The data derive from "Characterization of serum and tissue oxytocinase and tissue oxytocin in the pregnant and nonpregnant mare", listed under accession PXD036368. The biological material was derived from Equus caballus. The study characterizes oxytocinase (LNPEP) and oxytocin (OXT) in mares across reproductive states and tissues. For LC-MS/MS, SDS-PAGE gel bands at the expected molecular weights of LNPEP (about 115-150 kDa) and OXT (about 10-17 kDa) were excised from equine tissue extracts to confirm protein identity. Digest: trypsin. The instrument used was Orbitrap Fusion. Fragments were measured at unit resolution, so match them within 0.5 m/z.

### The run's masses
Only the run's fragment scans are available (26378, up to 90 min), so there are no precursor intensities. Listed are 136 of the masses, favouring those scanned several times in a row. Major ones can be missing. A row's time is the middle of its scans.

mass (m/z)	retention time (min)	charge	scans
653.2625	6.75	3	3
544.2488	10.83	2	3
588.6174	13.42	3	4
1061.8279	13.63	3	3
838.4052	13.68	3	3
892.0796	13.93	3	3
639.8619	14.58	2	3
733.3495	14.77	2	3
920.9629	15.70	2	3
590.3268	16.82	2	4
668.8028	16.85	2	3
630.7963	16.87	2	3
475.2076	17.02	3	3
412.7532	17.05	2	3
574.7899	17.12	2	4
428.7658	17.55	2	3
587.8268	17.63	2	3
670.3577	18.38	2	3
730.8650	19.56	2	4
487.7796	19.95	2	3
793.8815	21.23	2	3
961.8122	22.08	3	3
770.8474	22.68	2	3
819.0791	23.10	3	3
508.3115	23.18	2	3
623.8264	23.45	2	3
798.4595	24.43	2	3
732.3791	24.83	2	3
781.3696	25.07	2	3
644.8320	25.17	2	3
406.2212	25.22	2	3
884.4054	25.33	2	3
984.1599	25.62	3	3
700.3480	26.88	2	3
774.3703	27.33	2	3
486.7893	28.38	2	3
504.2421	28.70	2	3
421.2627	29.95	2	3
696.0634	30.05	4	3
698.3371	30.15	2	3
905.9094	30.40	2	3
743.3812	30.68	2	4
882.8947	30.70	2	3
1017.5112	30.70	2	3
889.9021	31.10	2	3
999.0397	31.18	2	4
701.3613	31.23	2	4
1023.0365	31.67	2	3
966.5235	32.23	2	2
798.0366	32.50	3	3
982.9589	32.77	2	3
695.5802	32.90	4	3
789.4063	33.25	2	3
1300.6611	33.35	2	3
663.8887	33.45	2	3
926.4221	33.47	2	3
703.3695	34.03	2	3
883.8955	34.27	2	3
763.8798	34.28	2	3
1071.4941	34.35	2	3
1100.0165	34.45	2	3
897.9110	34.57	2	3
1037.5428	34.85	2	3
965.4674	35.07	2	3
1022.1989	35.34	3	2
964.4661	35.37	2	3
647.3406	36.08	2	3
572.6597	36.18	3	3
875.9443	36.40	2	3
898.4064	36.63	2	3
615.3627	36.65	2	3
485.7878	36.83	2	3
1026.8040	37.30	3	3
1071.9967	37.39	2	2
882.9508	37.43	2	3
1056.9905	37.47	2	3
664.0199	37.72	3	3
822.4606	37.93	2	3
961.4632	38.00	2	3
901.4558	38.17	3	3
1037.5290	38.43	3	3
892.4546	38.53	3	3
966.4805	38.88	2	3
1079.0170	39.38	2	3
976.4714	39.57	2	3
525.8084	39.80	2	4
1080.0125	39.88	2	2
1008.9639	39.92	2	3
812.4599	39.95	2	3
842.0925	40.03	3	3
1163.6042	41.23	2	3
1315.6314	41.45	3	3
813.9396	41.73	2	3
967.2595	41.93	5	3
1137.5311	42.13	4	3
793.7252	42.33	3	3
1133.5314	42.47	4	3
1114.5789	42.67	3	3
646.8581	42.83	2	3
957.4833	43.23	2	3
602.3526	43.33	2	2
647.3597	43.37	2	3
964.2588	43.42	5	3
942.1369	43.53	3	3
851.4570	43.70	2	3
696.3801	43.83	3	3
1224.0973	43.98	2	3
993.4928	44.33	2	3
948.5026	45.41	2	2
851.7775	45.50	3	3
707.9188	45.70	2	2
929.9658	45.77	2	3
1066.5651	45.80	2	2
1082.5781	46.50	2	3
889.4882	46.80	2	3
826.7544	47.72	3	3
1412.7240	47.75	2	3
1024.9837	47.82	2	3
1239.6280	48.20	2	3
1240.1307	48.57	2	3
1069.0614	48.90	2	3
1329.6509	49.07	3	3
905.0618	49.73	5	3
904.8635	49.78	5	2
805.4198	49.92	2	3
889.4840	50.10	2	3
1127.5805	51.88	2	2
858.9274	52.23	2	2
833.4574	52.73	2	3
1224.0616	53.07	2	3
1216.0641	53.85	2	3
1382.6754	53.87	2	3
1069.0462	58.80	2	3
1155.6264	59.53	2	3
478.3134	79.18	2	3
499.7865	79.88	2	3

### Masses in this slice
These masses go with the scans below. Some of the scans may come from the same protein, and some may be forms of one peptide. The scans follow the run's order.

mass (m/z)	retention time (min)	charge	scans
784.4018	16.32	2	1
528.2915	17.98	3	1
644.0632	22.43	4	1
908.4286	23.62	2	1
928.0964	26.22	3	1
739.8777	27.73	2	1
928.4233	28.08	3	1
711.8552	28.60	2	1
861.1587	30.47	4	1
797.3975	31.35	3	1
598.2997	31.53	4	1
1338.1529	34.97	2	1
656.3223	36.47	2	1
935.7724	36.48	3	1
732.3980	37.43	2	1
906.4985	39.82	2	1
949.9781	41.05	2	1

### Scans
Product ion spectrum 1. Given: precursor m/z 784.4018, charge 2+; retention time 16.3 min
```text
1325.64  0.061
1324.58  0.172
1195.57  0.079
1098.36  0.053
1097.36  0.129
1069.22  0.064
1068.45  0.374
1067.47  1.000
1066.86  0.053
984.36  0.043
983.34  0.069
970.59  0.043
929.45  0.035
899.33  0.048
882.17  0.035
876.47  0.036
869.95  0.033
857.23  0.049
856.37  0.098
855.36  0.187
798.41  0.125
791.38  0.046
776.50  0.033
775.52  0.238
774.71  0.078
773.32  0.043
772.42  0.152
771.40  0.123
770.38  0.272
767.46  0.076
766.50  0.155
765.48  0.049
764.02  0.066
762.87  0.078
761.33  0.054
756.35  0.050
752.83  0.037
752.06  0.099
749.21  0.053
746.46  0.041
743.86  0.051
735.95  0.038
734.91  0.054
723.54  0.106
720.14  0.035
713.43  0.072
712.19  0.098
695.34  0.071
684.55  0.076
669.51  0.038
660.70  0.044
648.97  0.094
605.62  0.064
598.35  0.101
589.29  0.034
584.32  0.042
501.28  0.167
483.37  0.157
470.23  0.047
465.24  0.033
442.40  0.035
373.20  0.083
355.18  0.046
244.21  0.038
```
Peak annotations: 770.38 y7, 970.59 y9, 1067.47 y10, 1195.57 y11, 648.97 y12^2+, 373.20 b4, 501.28 b5, 598.35 b6, 798.41 b8, 1324.58 b13, 355.18 b4-H2O, 483.37 b5-H2O, 775.52 precursor-H2O^2+, 771.40 y7 isotope, 1068.45 y10 isotope, 1325.64 b13 isotope
Likeliest peptide: SLATQPAEPNSEVPK
Confidence: near certain

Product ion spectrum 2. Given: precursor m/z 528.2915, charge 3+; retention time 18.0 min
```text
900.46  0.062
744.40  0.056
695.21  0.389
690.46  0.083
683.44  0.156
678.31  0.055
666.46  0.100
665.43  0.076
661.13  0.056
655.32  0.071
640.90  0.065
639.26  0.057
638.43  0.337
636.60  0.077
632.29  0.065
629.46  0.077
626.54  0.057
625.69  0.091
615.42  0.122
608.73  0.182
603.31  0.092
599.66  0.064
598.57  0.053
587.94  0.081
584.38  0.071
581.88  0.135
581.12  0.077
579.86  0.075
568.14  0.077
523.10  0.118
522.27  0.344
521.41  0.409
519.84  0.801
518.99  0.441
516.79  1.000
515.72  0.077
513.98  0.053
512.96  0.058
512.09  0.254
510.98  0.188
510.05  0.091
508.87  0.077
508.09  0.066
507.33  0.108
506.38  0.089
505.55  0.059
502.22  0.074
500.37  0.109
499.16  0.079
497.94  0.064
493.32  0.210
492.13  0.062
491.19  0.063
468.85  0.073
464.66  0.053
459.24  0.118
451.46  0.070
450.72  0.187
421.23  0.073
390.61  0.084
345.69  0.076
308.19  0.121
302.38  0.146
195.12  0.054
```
Peak annotations: 506.38 y4, 603.31 y5, 302.38 y5^2+, 690.46 y6, 900.46 y8, 450.72 y8^2+, 500.37 y9^2+, 581.88 y10^2+, 638.43 y11^2+, 695.21 y12^2+, 195.12 b2, 308.19 b3, 421.23 b4, 584.38 b5, 683.44 b6, 390.61 b7^2+, 636.60 b12^2+, 665.43 b6-H2O
Likeliest peptide: GHLLYVPLSPGHHR
Confidence: near certain

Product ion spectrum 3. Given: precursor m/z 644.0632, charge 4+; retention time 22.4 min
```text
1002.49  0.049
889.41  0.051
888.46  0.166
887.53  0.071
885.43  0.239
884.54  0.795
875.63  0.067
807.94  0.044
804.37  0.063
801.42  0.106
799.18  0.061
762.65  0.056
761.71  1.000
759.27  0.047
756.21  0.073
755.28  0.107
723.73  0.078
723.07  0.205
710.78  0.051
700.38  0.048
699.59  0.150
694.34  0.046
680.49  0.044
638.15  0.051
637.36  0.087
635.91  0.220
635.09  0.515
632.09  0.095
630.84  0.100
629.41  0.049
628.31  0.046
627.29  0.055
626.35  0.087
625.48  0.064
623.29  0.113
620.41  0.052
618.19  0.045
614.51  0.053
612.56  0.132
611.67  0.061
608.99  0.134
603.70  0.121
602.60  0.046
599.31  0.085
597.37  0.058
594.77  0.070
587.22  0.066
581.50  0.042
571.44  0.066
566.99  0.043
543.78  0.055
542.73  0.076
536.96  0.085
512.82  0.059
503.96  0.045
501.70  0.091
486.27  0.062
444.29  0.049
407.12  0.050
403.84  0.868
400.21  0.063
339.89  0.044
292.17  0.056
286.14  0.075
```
Peak annotations: 444.29 y4, 581.50 y5, 403.84 y8^2+, 608.99 y12^2+, 637.36 y13^2+, 699.59 y20^3+, 723.07 y21^3+, 761.71 y22^3+, 292.17 b2, 407.12 b3, 884.54 b16^2+
Likeliest peptide: YQDAGLHC[Carbamidomethyl]LELGHTGDAGPHAVVR
Confidence: near certain

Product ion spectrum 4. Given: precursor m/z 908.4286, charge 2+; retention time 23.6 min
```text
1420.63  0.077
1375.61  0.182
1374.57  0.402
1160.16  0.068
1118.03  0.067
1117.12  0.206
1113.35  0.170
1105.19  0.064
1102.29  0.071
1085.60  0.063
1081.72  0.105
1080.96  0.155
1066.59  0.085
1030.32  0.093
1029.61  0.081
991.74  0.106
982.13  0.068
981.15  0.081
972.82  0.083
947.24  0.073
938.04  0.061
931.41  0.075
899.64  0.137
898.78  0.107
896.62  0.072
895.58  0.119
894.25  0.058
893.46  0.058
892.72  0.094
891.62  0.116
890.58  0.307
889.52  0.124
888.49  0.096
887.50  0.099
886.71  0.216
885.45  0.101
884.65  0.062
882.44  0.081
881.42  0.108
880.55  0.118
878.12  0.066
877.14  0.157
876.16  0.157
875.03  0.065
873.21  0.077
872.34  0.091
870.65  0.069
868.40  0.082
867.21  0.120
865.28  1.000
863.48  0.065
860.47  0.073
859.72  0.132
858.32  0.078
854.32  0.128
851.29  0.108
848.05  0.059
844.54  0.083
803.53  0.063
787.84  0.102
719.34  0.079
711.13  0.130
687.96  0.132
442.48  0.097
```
Peak annotations: 931.41 y8, 1030.32 y9, 1374.57 y12, 687.96 y12^2+, 787.84 y14^2+, 442.48 b4, 885.45 b8, 1085.60 b10, 899.64 precursor-H2O^2+, 1375.61 y12 isotope
Likeliest peptide: LQAEPSC[Carbamidomethyl]VAEEEQGLR
Confidence: very likely

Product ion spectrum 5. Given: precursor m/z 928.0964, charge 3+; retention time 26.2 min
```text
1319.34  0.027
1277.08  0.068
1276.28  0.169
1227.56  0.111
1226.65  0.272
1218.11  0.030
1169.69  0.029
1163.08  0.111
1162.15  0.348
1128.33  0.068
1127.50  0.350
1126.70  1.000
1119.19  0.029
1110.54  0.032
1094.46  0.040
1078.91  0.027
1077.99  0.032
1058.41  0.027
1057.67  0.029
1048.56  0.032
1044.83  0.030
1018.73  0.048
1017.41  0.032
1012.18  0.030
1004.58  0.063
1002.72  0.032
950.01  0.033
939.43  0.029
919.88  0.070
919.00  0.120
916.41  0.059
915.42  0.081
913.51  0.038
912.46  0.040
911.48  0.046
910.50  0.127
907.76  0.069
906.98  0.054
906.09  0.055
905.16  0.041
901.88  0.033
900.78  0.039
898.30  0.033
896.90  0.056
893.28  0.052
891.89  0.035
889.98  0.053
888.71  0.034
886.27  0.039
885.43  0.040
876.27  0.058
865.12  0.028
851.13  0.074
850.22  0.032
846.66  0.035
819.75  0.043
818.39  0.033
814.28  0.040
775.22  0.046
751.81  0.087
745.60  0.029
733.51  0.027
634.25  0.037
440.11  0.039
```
Peak annotations: 919.00 y18^2+, 1077.99 y21^2+, 1126.70 y22^2+, 1162.15 y23^2+, 1226.65 y24^2+, 1276.28 y25^2+
Likeliest peptide: AC[Carbamidomethyl]VEAPM[Oxidation]GNPIC[Carbamidomethyl]SLHDQGAGGNGNVLK
Confidence: very likely

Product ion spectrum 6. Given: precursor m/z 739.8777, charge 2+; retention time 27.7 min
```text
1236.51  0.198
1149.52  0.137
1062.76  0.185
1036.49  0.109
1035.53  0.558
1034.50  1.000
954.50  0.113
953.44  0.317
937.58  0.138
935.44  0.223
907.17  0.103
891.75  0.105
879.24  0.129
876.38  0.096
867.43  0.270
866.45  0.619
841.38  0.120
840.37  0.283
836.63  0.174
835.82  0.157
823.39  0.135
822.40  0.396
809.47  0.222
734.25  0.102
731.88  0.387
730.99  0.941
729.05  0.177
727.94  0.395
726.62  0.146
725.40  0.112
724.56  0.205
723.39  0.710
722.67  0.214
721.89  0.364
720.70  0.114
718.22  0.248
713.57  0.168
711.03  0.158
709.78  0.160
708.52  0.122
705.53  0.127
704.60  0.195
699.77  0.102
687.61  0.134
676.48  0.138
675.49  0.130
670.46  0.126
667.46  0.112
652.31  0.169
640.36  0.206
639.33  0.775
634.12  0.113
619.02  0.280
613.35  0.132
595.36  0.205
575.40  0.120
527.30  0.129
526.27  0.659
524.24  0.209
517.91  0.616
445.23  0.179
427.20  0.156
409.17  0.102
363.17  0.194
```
Peak annotations: 363.17 y3, 526.27 y4, 639.33 y5, 809.47 y7, 866.45 y8, 937.58 y9, 1034.50 y10, 517.91 y10^2+, 1149.52 y11, 575.40 y11^2+, 1236.51 y12, 619.02 y12^2+, 675.49 y13^2+, 445.23 b4, 613.35 b6, 840.37 b9, 953.44 b10, 427.20 b4-H2O, 524.24 b5-H2O, 652.31 b7-H2O, 723.39 b8-H2O, 822.40 b9-H2O, 935.44 b10-H2O, 730.99 precursor-H2O^2+, 527.30 y4 isotope, 640.36 y5 isotope, 724.56 b8-H2O isotope, 823.39 b9-H2O isotope, 841.38 b9 isotope, 867.43 y8 isotope, 954.50 b10 isotope, 1035.53 y10 isotope
Likeliest peptide: ELSDPAGAVIYTSR
Confidence: near certain

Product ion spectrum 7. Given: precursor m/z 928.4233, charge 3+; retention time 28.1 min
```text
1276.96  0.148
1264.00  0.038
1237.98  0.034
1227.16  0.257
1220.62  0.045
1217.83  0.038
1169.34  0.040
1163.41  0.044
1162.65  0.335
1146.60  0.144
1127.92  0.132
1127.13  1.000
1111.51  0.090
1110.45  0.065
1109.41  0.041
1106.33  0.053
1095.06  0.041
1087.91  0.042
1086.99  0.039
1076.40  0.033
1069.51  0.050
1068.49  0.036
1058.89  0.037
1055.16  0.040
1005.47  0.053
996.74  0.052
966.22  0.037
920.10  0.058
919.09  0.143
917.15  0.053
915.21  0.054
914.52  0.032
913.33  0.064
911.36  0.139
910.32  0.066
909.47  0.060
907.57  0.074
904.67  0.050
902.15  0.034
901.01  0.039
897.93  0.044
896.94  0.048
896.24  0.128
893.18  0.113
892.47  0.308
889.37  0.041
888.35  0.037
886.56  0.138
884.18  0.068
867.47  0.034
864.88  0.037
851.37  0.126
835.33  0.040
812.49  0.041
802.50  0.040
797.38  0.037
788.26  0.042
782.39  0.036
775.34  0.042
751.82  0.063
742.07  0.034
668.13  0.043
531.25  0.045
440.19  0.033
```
Peak annotations: 886.56 y10, 919.09 y18^2+, 1127.13 y22^2+, 1162.65 y23^2+, 1227.16 y24^2+, 1276.96 y25^2+, 851.37 y25^3+, 531.25 b5, 775.34 b7, 1111.51 y12-H2O
Likeliest peptide: AC[Carbamidomethyl]VEAPM[Oxidation]GN[Deamidated]PIC[Carbamidomethyl]SLHDQGAGGNGNVLK
Confidence: likely
Also possible: AC[Carbamidomethyl]VEAPM[Oxidation]GNPIC[Carbamidomethyl]SLHDQGAGGN[Deamidated]GNVLK, long shot; AC[Carbamidomethyl]VEAPM[Oxidation]GNPIC[Carbamidomethyl]SLHDQ[Deamidated]GAGGNGNVLK, long shot
The doubt is over which residue is modified.

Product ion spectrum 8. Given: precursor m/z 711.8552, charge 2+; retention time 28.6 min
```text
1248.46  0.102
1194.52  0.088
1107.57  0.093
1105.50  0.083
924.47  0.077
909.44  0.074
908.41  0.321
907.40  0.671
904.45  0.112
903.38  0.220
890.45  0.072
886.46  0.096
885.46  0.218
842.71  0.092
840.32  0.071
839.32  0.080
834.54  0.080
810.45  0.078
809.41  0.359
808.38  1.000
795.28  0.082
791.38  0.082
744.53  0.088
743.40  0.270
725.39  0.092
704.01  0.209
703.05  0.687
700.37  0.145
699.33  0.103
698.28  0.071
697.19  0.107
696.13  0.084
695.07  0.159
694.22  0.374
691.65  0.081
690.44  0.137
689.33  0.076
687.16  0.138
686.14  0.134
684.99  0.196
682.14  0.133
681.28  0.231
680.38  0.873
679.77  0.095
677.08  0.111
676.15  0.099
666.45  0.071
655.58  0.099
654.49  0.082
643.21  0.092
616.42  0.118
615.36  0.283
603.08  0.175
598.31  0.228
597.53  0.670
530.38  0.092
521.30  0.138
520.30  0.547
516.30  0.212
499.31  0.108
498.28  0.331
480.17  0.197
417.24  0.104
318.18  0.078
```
Peak annotations: 520.30 y4, 680.38 y5, 808.38 y6, 907.40 y7, 1107.57 y9, 1194.52 y10, 516.30 b5, 615.36 b6, 743.40 b7, 903.38 b8, 1248.46 b11, 791.38 y6-NH3, 890.45 y7-NH3, 498.28 b5-H2O, 725.39 b7-H2O, 885.46 b8-H2O, 703.05 precursor-H2O^2+, 499.31 b5-H2O isotope, 521.30 y4 isotope, 616.42 b6 isotope, 681.28 y5 isotope, 744.53 b7 isotope, 809.41 y6 isotope, 886.46 b8-H2O isotope, 904.45 b8 isotope, 908.41 y7 isotope
Likeliest peptide: EVSSLVQC[Carbamidomethyl]PFTR
Confidence: near certain

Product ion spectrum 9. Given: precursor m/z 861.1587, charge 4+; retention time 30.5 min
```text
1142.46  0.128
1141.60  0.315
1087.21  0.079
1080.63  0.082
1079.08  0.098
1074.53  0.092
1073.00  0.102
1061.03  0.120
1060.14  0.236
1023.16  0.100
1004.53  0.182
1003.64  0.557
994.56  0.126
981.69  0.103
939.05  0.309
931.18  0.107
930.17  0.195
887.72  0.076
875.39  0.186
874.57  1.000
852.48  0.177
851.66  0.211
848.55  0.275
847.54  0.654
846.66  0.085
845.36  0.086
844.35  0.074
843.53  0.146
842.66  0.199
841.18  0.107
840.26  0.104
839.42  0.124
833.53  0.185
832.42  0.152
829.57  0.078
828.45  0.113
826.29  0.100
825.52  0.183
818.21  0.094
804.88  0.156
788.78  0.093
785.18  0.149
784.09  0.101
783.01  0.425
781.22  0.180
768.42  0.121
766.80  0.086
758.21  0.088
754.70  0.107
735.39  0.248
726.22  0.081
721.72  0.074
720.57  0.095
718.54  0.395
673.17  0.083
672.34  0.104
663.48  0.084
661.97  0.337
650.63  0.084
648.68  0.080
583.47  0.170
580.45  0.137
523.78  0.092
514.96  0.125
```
Peak annotations: 1080.63 y10, 768.42 y15^2+, 874.57 y17^2+, 939.05 y18^2+, 1003.64 y19^2+, 1141.60 y21^2+, 523.78 b8^2+, 580.45 b9^2+, 661.97 b10^2+, 718.54 b11^2+, 783.01 b12^2+, 847.54 b13^2+, 1060.14 y20^2+ or b18-H2O^2+
Likeliest peptide: DERPHFYTLYLEEPDSSGHSHGPVSSEVIR isolated at M+1
Confidence: very likely

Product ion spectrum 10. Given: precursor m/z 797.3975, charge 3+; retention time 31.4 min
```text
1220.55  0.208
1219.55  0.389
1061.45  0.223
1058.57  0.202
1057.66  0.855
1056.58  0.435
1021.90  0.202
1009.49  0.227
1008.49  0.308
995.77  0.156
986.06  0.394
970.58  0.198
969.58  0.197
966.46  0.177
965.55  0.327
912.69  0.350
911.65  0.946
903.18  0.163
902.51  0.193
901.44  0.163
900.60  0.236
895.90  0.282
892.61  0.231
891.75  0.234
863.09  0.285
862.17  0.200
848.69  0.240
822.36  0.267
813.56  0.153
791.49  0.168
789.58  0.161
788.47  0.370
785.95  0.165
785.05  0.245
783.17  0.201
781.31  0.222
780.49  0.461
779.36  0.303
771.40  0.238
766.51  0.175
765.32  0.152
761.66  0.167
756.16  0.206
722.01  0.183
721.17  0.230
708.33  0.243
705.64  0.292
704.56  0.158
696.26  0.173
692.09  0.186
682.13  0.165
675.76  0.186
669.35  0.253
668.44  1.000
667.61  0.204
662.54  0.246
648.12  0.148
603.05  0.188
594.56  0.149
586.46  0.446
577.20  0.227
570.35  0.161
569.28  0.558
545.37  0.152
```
Peak annotations: 545.37 y5, 708.33 y6, 822.36 y7, 1056.58 y9, 1219.55 y10, 692.09 y11^2+, 813.56 y13^2+, 862.17 y14^2+, 911.65 y15^2+, 1061.45 y18^2+, 569.28 b5, 765.32 b7, 1008.49 b9, 586.46 b10^2+, 785.05 b13^2+, 791.49 precursor-H2O^3+, 570.35 b5 isotope, 1009.49 b9 isotope, 1220.55 y10 isotope
Likeliest peptide: LRPSDVPDKYYSFNYEGLAR
Confidence: near certain

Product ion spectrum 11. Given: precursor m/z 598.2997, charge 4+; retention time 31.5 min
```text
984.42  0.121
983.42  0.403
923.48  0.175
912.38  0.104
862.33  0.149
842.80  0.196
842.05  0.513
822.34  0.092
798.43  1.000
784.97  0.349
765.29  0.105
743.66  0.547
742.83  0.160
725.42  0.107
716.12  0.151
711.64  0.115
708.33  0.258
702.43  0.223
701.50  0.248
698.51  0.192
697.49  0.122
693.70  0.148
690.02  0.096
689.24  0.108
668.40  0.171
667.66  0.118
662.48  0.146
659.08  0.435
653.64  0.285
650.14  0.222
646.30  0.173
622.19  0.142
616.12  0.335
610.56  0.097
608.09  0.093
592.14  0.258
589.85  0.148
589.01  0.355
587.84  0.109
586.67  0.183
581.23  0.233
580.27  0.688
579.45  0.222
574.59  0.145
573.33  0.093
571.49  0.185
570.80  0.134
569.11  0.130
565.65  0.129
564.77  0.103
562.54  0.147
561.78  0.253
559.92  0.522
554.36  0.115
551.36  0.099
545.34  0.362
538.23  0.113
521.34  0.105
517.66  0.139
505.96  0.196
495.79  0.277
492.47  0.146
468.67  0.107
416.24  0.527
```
Same neutral mass as scan 10, in a different charge state and at about the same time. Shared peaks include that scan's b7, b13^2+, y5, y6 and y7.
Peak annotations: 416.24 y4, 545.34 y5, 708.33 y6, 822.34 y7, 610.56 y10^2+, 668.40 b6, 765.29 b7, 711.64 b12^2+, 784.97 b13^2+, 842.05 b14^2+, 923.48 b15^2+, 616.12 b15^3+, 659.08 b16^3+ or b11-H2O^2+
Likeliest peptide: LRPSDVPDKYYSFNYEGLAR
Confidence: near certain

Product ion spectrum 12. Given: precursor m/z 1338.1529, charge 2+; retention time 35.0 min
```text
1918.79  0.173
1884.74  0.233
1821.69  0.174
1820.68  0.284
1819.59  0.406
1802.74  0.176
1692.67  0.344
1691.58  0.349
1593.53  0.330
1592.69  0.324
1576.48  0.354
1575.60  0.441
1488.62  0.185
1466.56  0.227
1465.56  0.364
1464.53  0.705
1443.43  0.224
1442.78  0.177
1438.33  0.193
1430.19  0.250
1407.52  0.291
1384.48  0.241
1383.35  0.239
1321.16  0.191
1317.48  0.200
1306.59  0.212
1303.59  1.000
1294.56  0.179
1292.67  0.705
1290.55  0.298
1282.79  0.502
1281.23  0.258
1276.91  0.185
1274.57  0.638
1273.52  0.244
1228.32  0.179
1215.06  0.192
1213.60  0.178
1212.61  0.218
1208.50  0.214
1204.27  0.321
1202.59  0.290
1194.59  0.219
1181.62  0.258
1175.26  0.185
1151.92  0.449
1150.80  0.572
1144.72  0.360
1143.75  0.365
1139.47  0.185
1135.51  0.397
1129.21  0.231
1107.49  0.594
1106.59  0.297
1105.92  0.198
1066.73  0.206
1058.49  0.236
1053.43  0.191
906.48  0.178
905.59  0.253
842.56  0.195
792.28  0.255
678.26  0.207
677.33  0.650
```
Peak annotations: 677.33 y6, 792.28 y7, 905.59 y8, 1107.49 y10, 1292.67 y12, 1407.52 y13, 1464.53 y14, 1592.69 y15, 1691.58 y16, 1819.59 y17, 1918.79 y18, 1175.26 y24^2+, 1802.74 y17-NH3, 1194.59 b14-NH3 or y25-H2O^2+, 678.26 y6 isotope, 906.48 y8 isotope, 1465.56 y14 isotope, 1593.53 y15 isotope, 1692.67 y16 isotope, 1820.68 y17 isotope
Likeliest peptide: IGVGGGAASSVQVQGDNASDLDFGAVQR
Confidence: very likely

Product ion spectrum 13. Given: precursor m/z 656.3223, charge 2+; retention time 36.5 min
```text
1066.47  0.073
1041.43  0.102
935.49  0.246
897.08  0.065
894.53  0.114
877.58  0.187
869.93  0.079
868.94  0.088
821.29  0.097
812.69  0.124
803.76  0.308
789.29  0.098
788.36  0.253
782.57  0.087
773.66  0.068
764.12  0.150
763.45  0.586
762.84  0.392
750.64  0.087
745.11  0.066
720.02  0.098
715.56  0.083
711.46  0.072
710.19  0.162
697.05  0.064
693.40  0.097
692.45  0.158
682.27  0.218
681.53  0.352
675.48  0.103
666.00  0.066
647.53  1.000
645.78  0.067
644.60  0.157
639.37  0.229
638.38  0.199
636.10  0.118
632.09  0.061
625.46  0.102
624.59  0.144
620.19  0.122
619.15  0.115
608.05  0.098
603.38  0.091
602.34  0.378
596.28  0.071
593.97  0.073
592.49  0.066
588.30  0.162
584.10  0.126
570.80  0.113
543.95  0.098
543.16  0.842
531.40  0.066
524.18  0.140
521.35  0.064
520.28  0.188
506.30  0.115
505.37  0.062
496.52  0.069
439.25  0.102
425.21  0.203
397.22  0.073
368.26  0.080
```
Peak annotations: 505.37 y5, 602.34 y6, 788.36 y7, 935.49 y8, 592.49 y10^2+, 524.18 b5, 710.19 b6, 1066.47 b10, 506.30 b5-H2O, 647.53 precursor-H2O^2+, 603.38 y6 isotope
Likeliest peptide: AGTFFWPGSDVK
Confidence: near certain

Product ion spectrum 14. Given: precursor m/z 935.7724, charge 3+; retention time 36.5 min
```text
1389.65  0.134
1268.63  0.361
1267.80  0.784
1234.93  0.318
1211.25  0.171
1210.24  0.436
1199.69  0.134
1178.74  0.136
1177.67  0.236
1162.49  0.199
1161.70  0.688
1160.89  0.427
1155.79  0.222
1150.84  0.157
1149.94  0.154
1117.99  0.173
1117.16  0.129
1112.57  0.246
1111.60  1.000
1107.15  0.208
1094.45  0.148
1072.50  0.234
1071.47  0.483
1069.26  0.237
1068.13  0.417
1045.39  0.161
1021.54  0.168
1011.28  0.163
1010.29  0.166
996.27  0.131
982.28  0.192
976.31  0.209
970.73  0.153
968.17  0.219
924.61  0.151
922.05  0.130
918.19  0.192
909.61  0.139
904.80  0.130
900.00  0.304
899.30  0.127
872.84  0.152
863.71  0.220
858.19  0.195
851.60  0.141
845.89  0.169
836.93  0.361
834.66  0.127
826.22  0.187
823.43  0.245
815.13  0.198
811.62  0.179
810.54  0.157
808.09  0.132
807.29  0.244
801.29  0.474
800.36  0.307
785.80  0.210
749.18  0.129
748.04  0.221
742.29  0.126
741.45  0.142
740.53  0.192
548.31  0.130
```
Peak annotations: 810.54 y14^2+, 1068.13 y19^2+, 1111.60 y20^2+, 1160.89 y21^2+, 1267.80 y23^2+, 1071.47 b20^2+
Likeliest peptide: NGVNVVSGPVFDSDFDGRYDSSETLK isolated at M+1
Confidence: very likely

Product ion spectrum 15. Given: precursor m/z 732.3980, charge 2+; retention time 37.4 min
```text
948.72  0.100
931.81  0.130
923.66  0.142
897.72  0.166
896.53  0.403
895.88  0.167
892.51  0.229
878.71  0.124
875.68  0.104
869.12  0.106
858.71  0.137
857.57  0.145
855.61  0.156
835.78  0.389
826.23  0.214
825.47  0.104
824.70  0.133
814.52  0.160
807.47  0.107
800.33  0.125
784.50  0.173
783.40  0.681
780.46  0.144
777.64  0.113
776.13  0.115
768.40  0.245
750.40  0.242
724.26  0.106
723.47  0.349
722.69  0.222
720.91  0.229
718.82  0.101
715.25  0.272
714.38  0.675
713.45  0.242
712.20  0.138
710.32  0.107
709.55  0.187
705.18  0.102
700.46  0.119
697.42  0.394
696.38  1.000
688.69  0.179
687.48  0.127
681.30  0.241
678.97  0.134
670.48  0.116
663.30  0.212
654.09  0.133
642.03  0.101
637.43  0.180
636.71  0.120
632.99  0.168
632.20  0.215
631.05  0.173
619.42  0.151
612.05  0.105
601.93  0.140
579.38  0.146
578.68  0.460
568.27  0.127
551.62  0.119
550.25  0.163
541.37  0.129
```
Peak annotations: 696.38 y6, 783.40 y7, 896.53 y8, 568.27 b5, 681.30 b6, 768.40 b7, 550.25 b5-H2O, 663.30 b6-H2O, 750.40 b7-H2O, 723.47 precursor-H2O^2+, 697.42 y6 isotope, 784.50 y7 isotope, 897.72 y8 isotope
Likeliest peptide: LSYGFLSPPQLNK
Confidence: very likely

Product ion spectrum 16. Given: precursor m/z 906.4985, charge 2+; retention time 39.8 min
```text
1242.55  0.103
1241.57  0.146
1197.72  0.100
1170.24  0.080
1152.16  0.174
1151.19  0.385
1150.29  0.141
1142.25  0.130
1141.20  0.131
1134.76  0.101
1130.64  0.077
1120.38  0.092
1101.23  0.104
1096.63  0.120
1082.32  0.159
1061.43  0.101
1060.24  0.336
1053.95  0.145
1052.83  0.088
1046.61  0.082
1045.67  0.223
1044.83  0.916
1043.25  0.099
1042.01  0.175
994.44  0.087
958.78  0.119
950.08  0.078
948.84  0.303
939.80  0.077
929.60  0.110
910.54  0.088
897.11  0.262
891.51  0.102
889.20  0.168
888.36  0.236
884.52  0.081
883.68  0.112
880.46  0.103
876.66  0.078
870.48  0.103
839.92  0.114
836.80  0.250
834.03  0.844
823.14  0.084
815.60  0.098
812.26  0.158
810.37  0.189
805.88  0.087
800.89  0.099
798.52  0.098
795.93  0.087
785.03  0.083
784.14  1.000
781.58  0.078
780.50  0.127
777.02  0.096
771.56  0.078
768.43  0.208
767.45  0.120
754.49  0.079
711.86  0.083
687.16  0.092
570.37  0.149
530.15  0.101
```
Peak annotations: 570.37 y5, 910.54 y9, 1096.63 y10, 1197.72 y11, 870.48 y15^2+, 1241.57 b11, 897.11 precursor-H2O^2+, 1242.55 b11 isotope
Likeliest peptide: AEYLHTWGGLLPVINK isolated at M+1
Confidence: likely

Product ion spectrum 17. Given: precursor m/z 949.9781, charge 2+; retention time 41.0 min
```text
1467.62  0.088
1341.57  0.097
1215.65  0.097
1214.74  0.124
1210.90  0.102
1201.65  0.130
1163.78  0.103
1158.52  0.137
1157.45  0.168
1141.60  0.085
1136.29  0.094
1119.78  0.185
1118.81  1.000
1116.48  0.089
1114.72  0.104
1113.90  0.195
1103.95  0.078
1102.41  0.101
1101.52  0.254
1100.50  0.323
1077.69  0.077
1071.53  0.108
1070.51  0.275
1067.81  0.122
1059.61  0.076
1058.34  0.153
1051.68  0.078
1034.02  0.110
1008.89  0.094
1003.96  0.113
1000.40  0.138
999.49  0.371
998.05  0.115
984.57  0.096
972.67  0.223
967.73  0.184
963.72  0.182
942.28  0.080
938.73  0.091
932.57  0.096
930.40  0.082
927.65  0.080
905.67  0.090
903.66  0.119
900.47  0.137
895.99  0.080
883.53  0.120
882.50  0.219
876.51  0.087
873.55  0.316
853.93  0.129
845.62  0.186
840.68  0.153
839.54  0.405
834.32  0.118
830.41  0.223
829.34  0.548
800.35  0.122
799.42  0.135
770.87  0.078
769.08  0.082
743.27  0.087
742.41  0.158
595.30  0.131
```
Peak annotations: 595.30 y4, 742.41 y5, 829.34 y6, 999.49 y8, 1100.50 y9, 1341.57 y11, 799.42 b7, 900.47 b8, 1070.51 b10, 882.50 b8-H2O, 743.27 y5 isotope, 830.41 y6 isotope, 883.53 b8-H2O isotope, 1000.40 y8 isotope, 1071.53 b10 isotope, 1101.52 y9 isotope
Likeliest peptide: ITDVEQITGLSFYQER
Confidence: near certain

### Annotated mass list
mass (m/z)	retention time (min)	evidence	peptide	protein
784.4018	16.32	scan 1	SLATQPAEPNSEVPK	FARP1
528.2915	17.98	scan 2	GHLLYVPLSPGHHR	PFAS
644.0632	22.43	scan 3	YQDAGLHC[Carbamidomethyl]LELGHTGDAGPHAVVR	PFAS
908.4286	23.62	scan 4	LQAEPSC[Carbamidomethyl]VAEEEQGLR	PFAS
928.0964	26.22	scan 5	AC[Carbamidomethyl]VEAPM[Oxidation]GNPIC[Carbamidomethyl]SLHDQGAGGNGNVLK	PFAS
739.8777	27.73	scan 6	ELSDPAGAVIYTSR	PFAS
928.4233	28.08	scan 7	AC[Carbamidomethyl]VEAPM[Oxidation]GN[Deamidated]PIC[Carbamidomethyl]SLHDQGAGGNGNVLK (site uncertain)	PFAS
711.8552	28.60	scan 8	EVSSLVQC[Carbamidomethyl]PFTR	ENPP1
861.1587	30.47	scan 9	DERPHFYTLYLEEPDSSGHSHGPVSSEVIR isolated at M+1	ENPP1
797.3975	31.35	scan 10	LRPSDVPDKYYSFNYEGLAR	ENPP1
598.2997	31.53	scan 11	LRPSDVPDKYYSFNYEGLAR	ENPP1
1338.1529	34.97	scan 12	IGVGGGAASSVQVQGDNASDLDFGAVQR	PFAS
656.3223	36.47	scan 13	AGTFFWPGSDVK	ENPP1
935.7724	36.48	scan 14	NGVNVVSGPVFDSDFDGRYDSSETLK isolated at M+1	ENPP1
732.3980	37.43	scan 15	LSYGFLSPPQLNK	ENPP1
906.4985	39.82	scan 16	AEYLHTWGGLLPVINK isolated at M+1 (uncertain)	ENPP1, if the peptide is right
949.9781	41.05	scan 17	ITDVEQITGLSFYQER	ENPP1

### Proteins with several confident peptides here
- Scans 2, 3, 4, 5, 6, 7 and 12: 6 peptides of Phosphoribosylformylglycinamidine synthase (PFAS, F7DW21). These scans cover residues 516-543, 558-598, 905-918, 1024-1047 and 1077-1092 of its 1394 residues.
- Scans 8, 9, 10, 11, 13, 14, 15 and 17: 7 peptides of Ectonucleotide pyrophosphatase/phosphodiesterase family member 1 (ENPP1, A0A9L0T152). These scans cover residues 354-365, 399-428, 494-513, 644-655, 772-784, 826-851 and 926-941 of its 962 residues. Scan 16 may belong here too.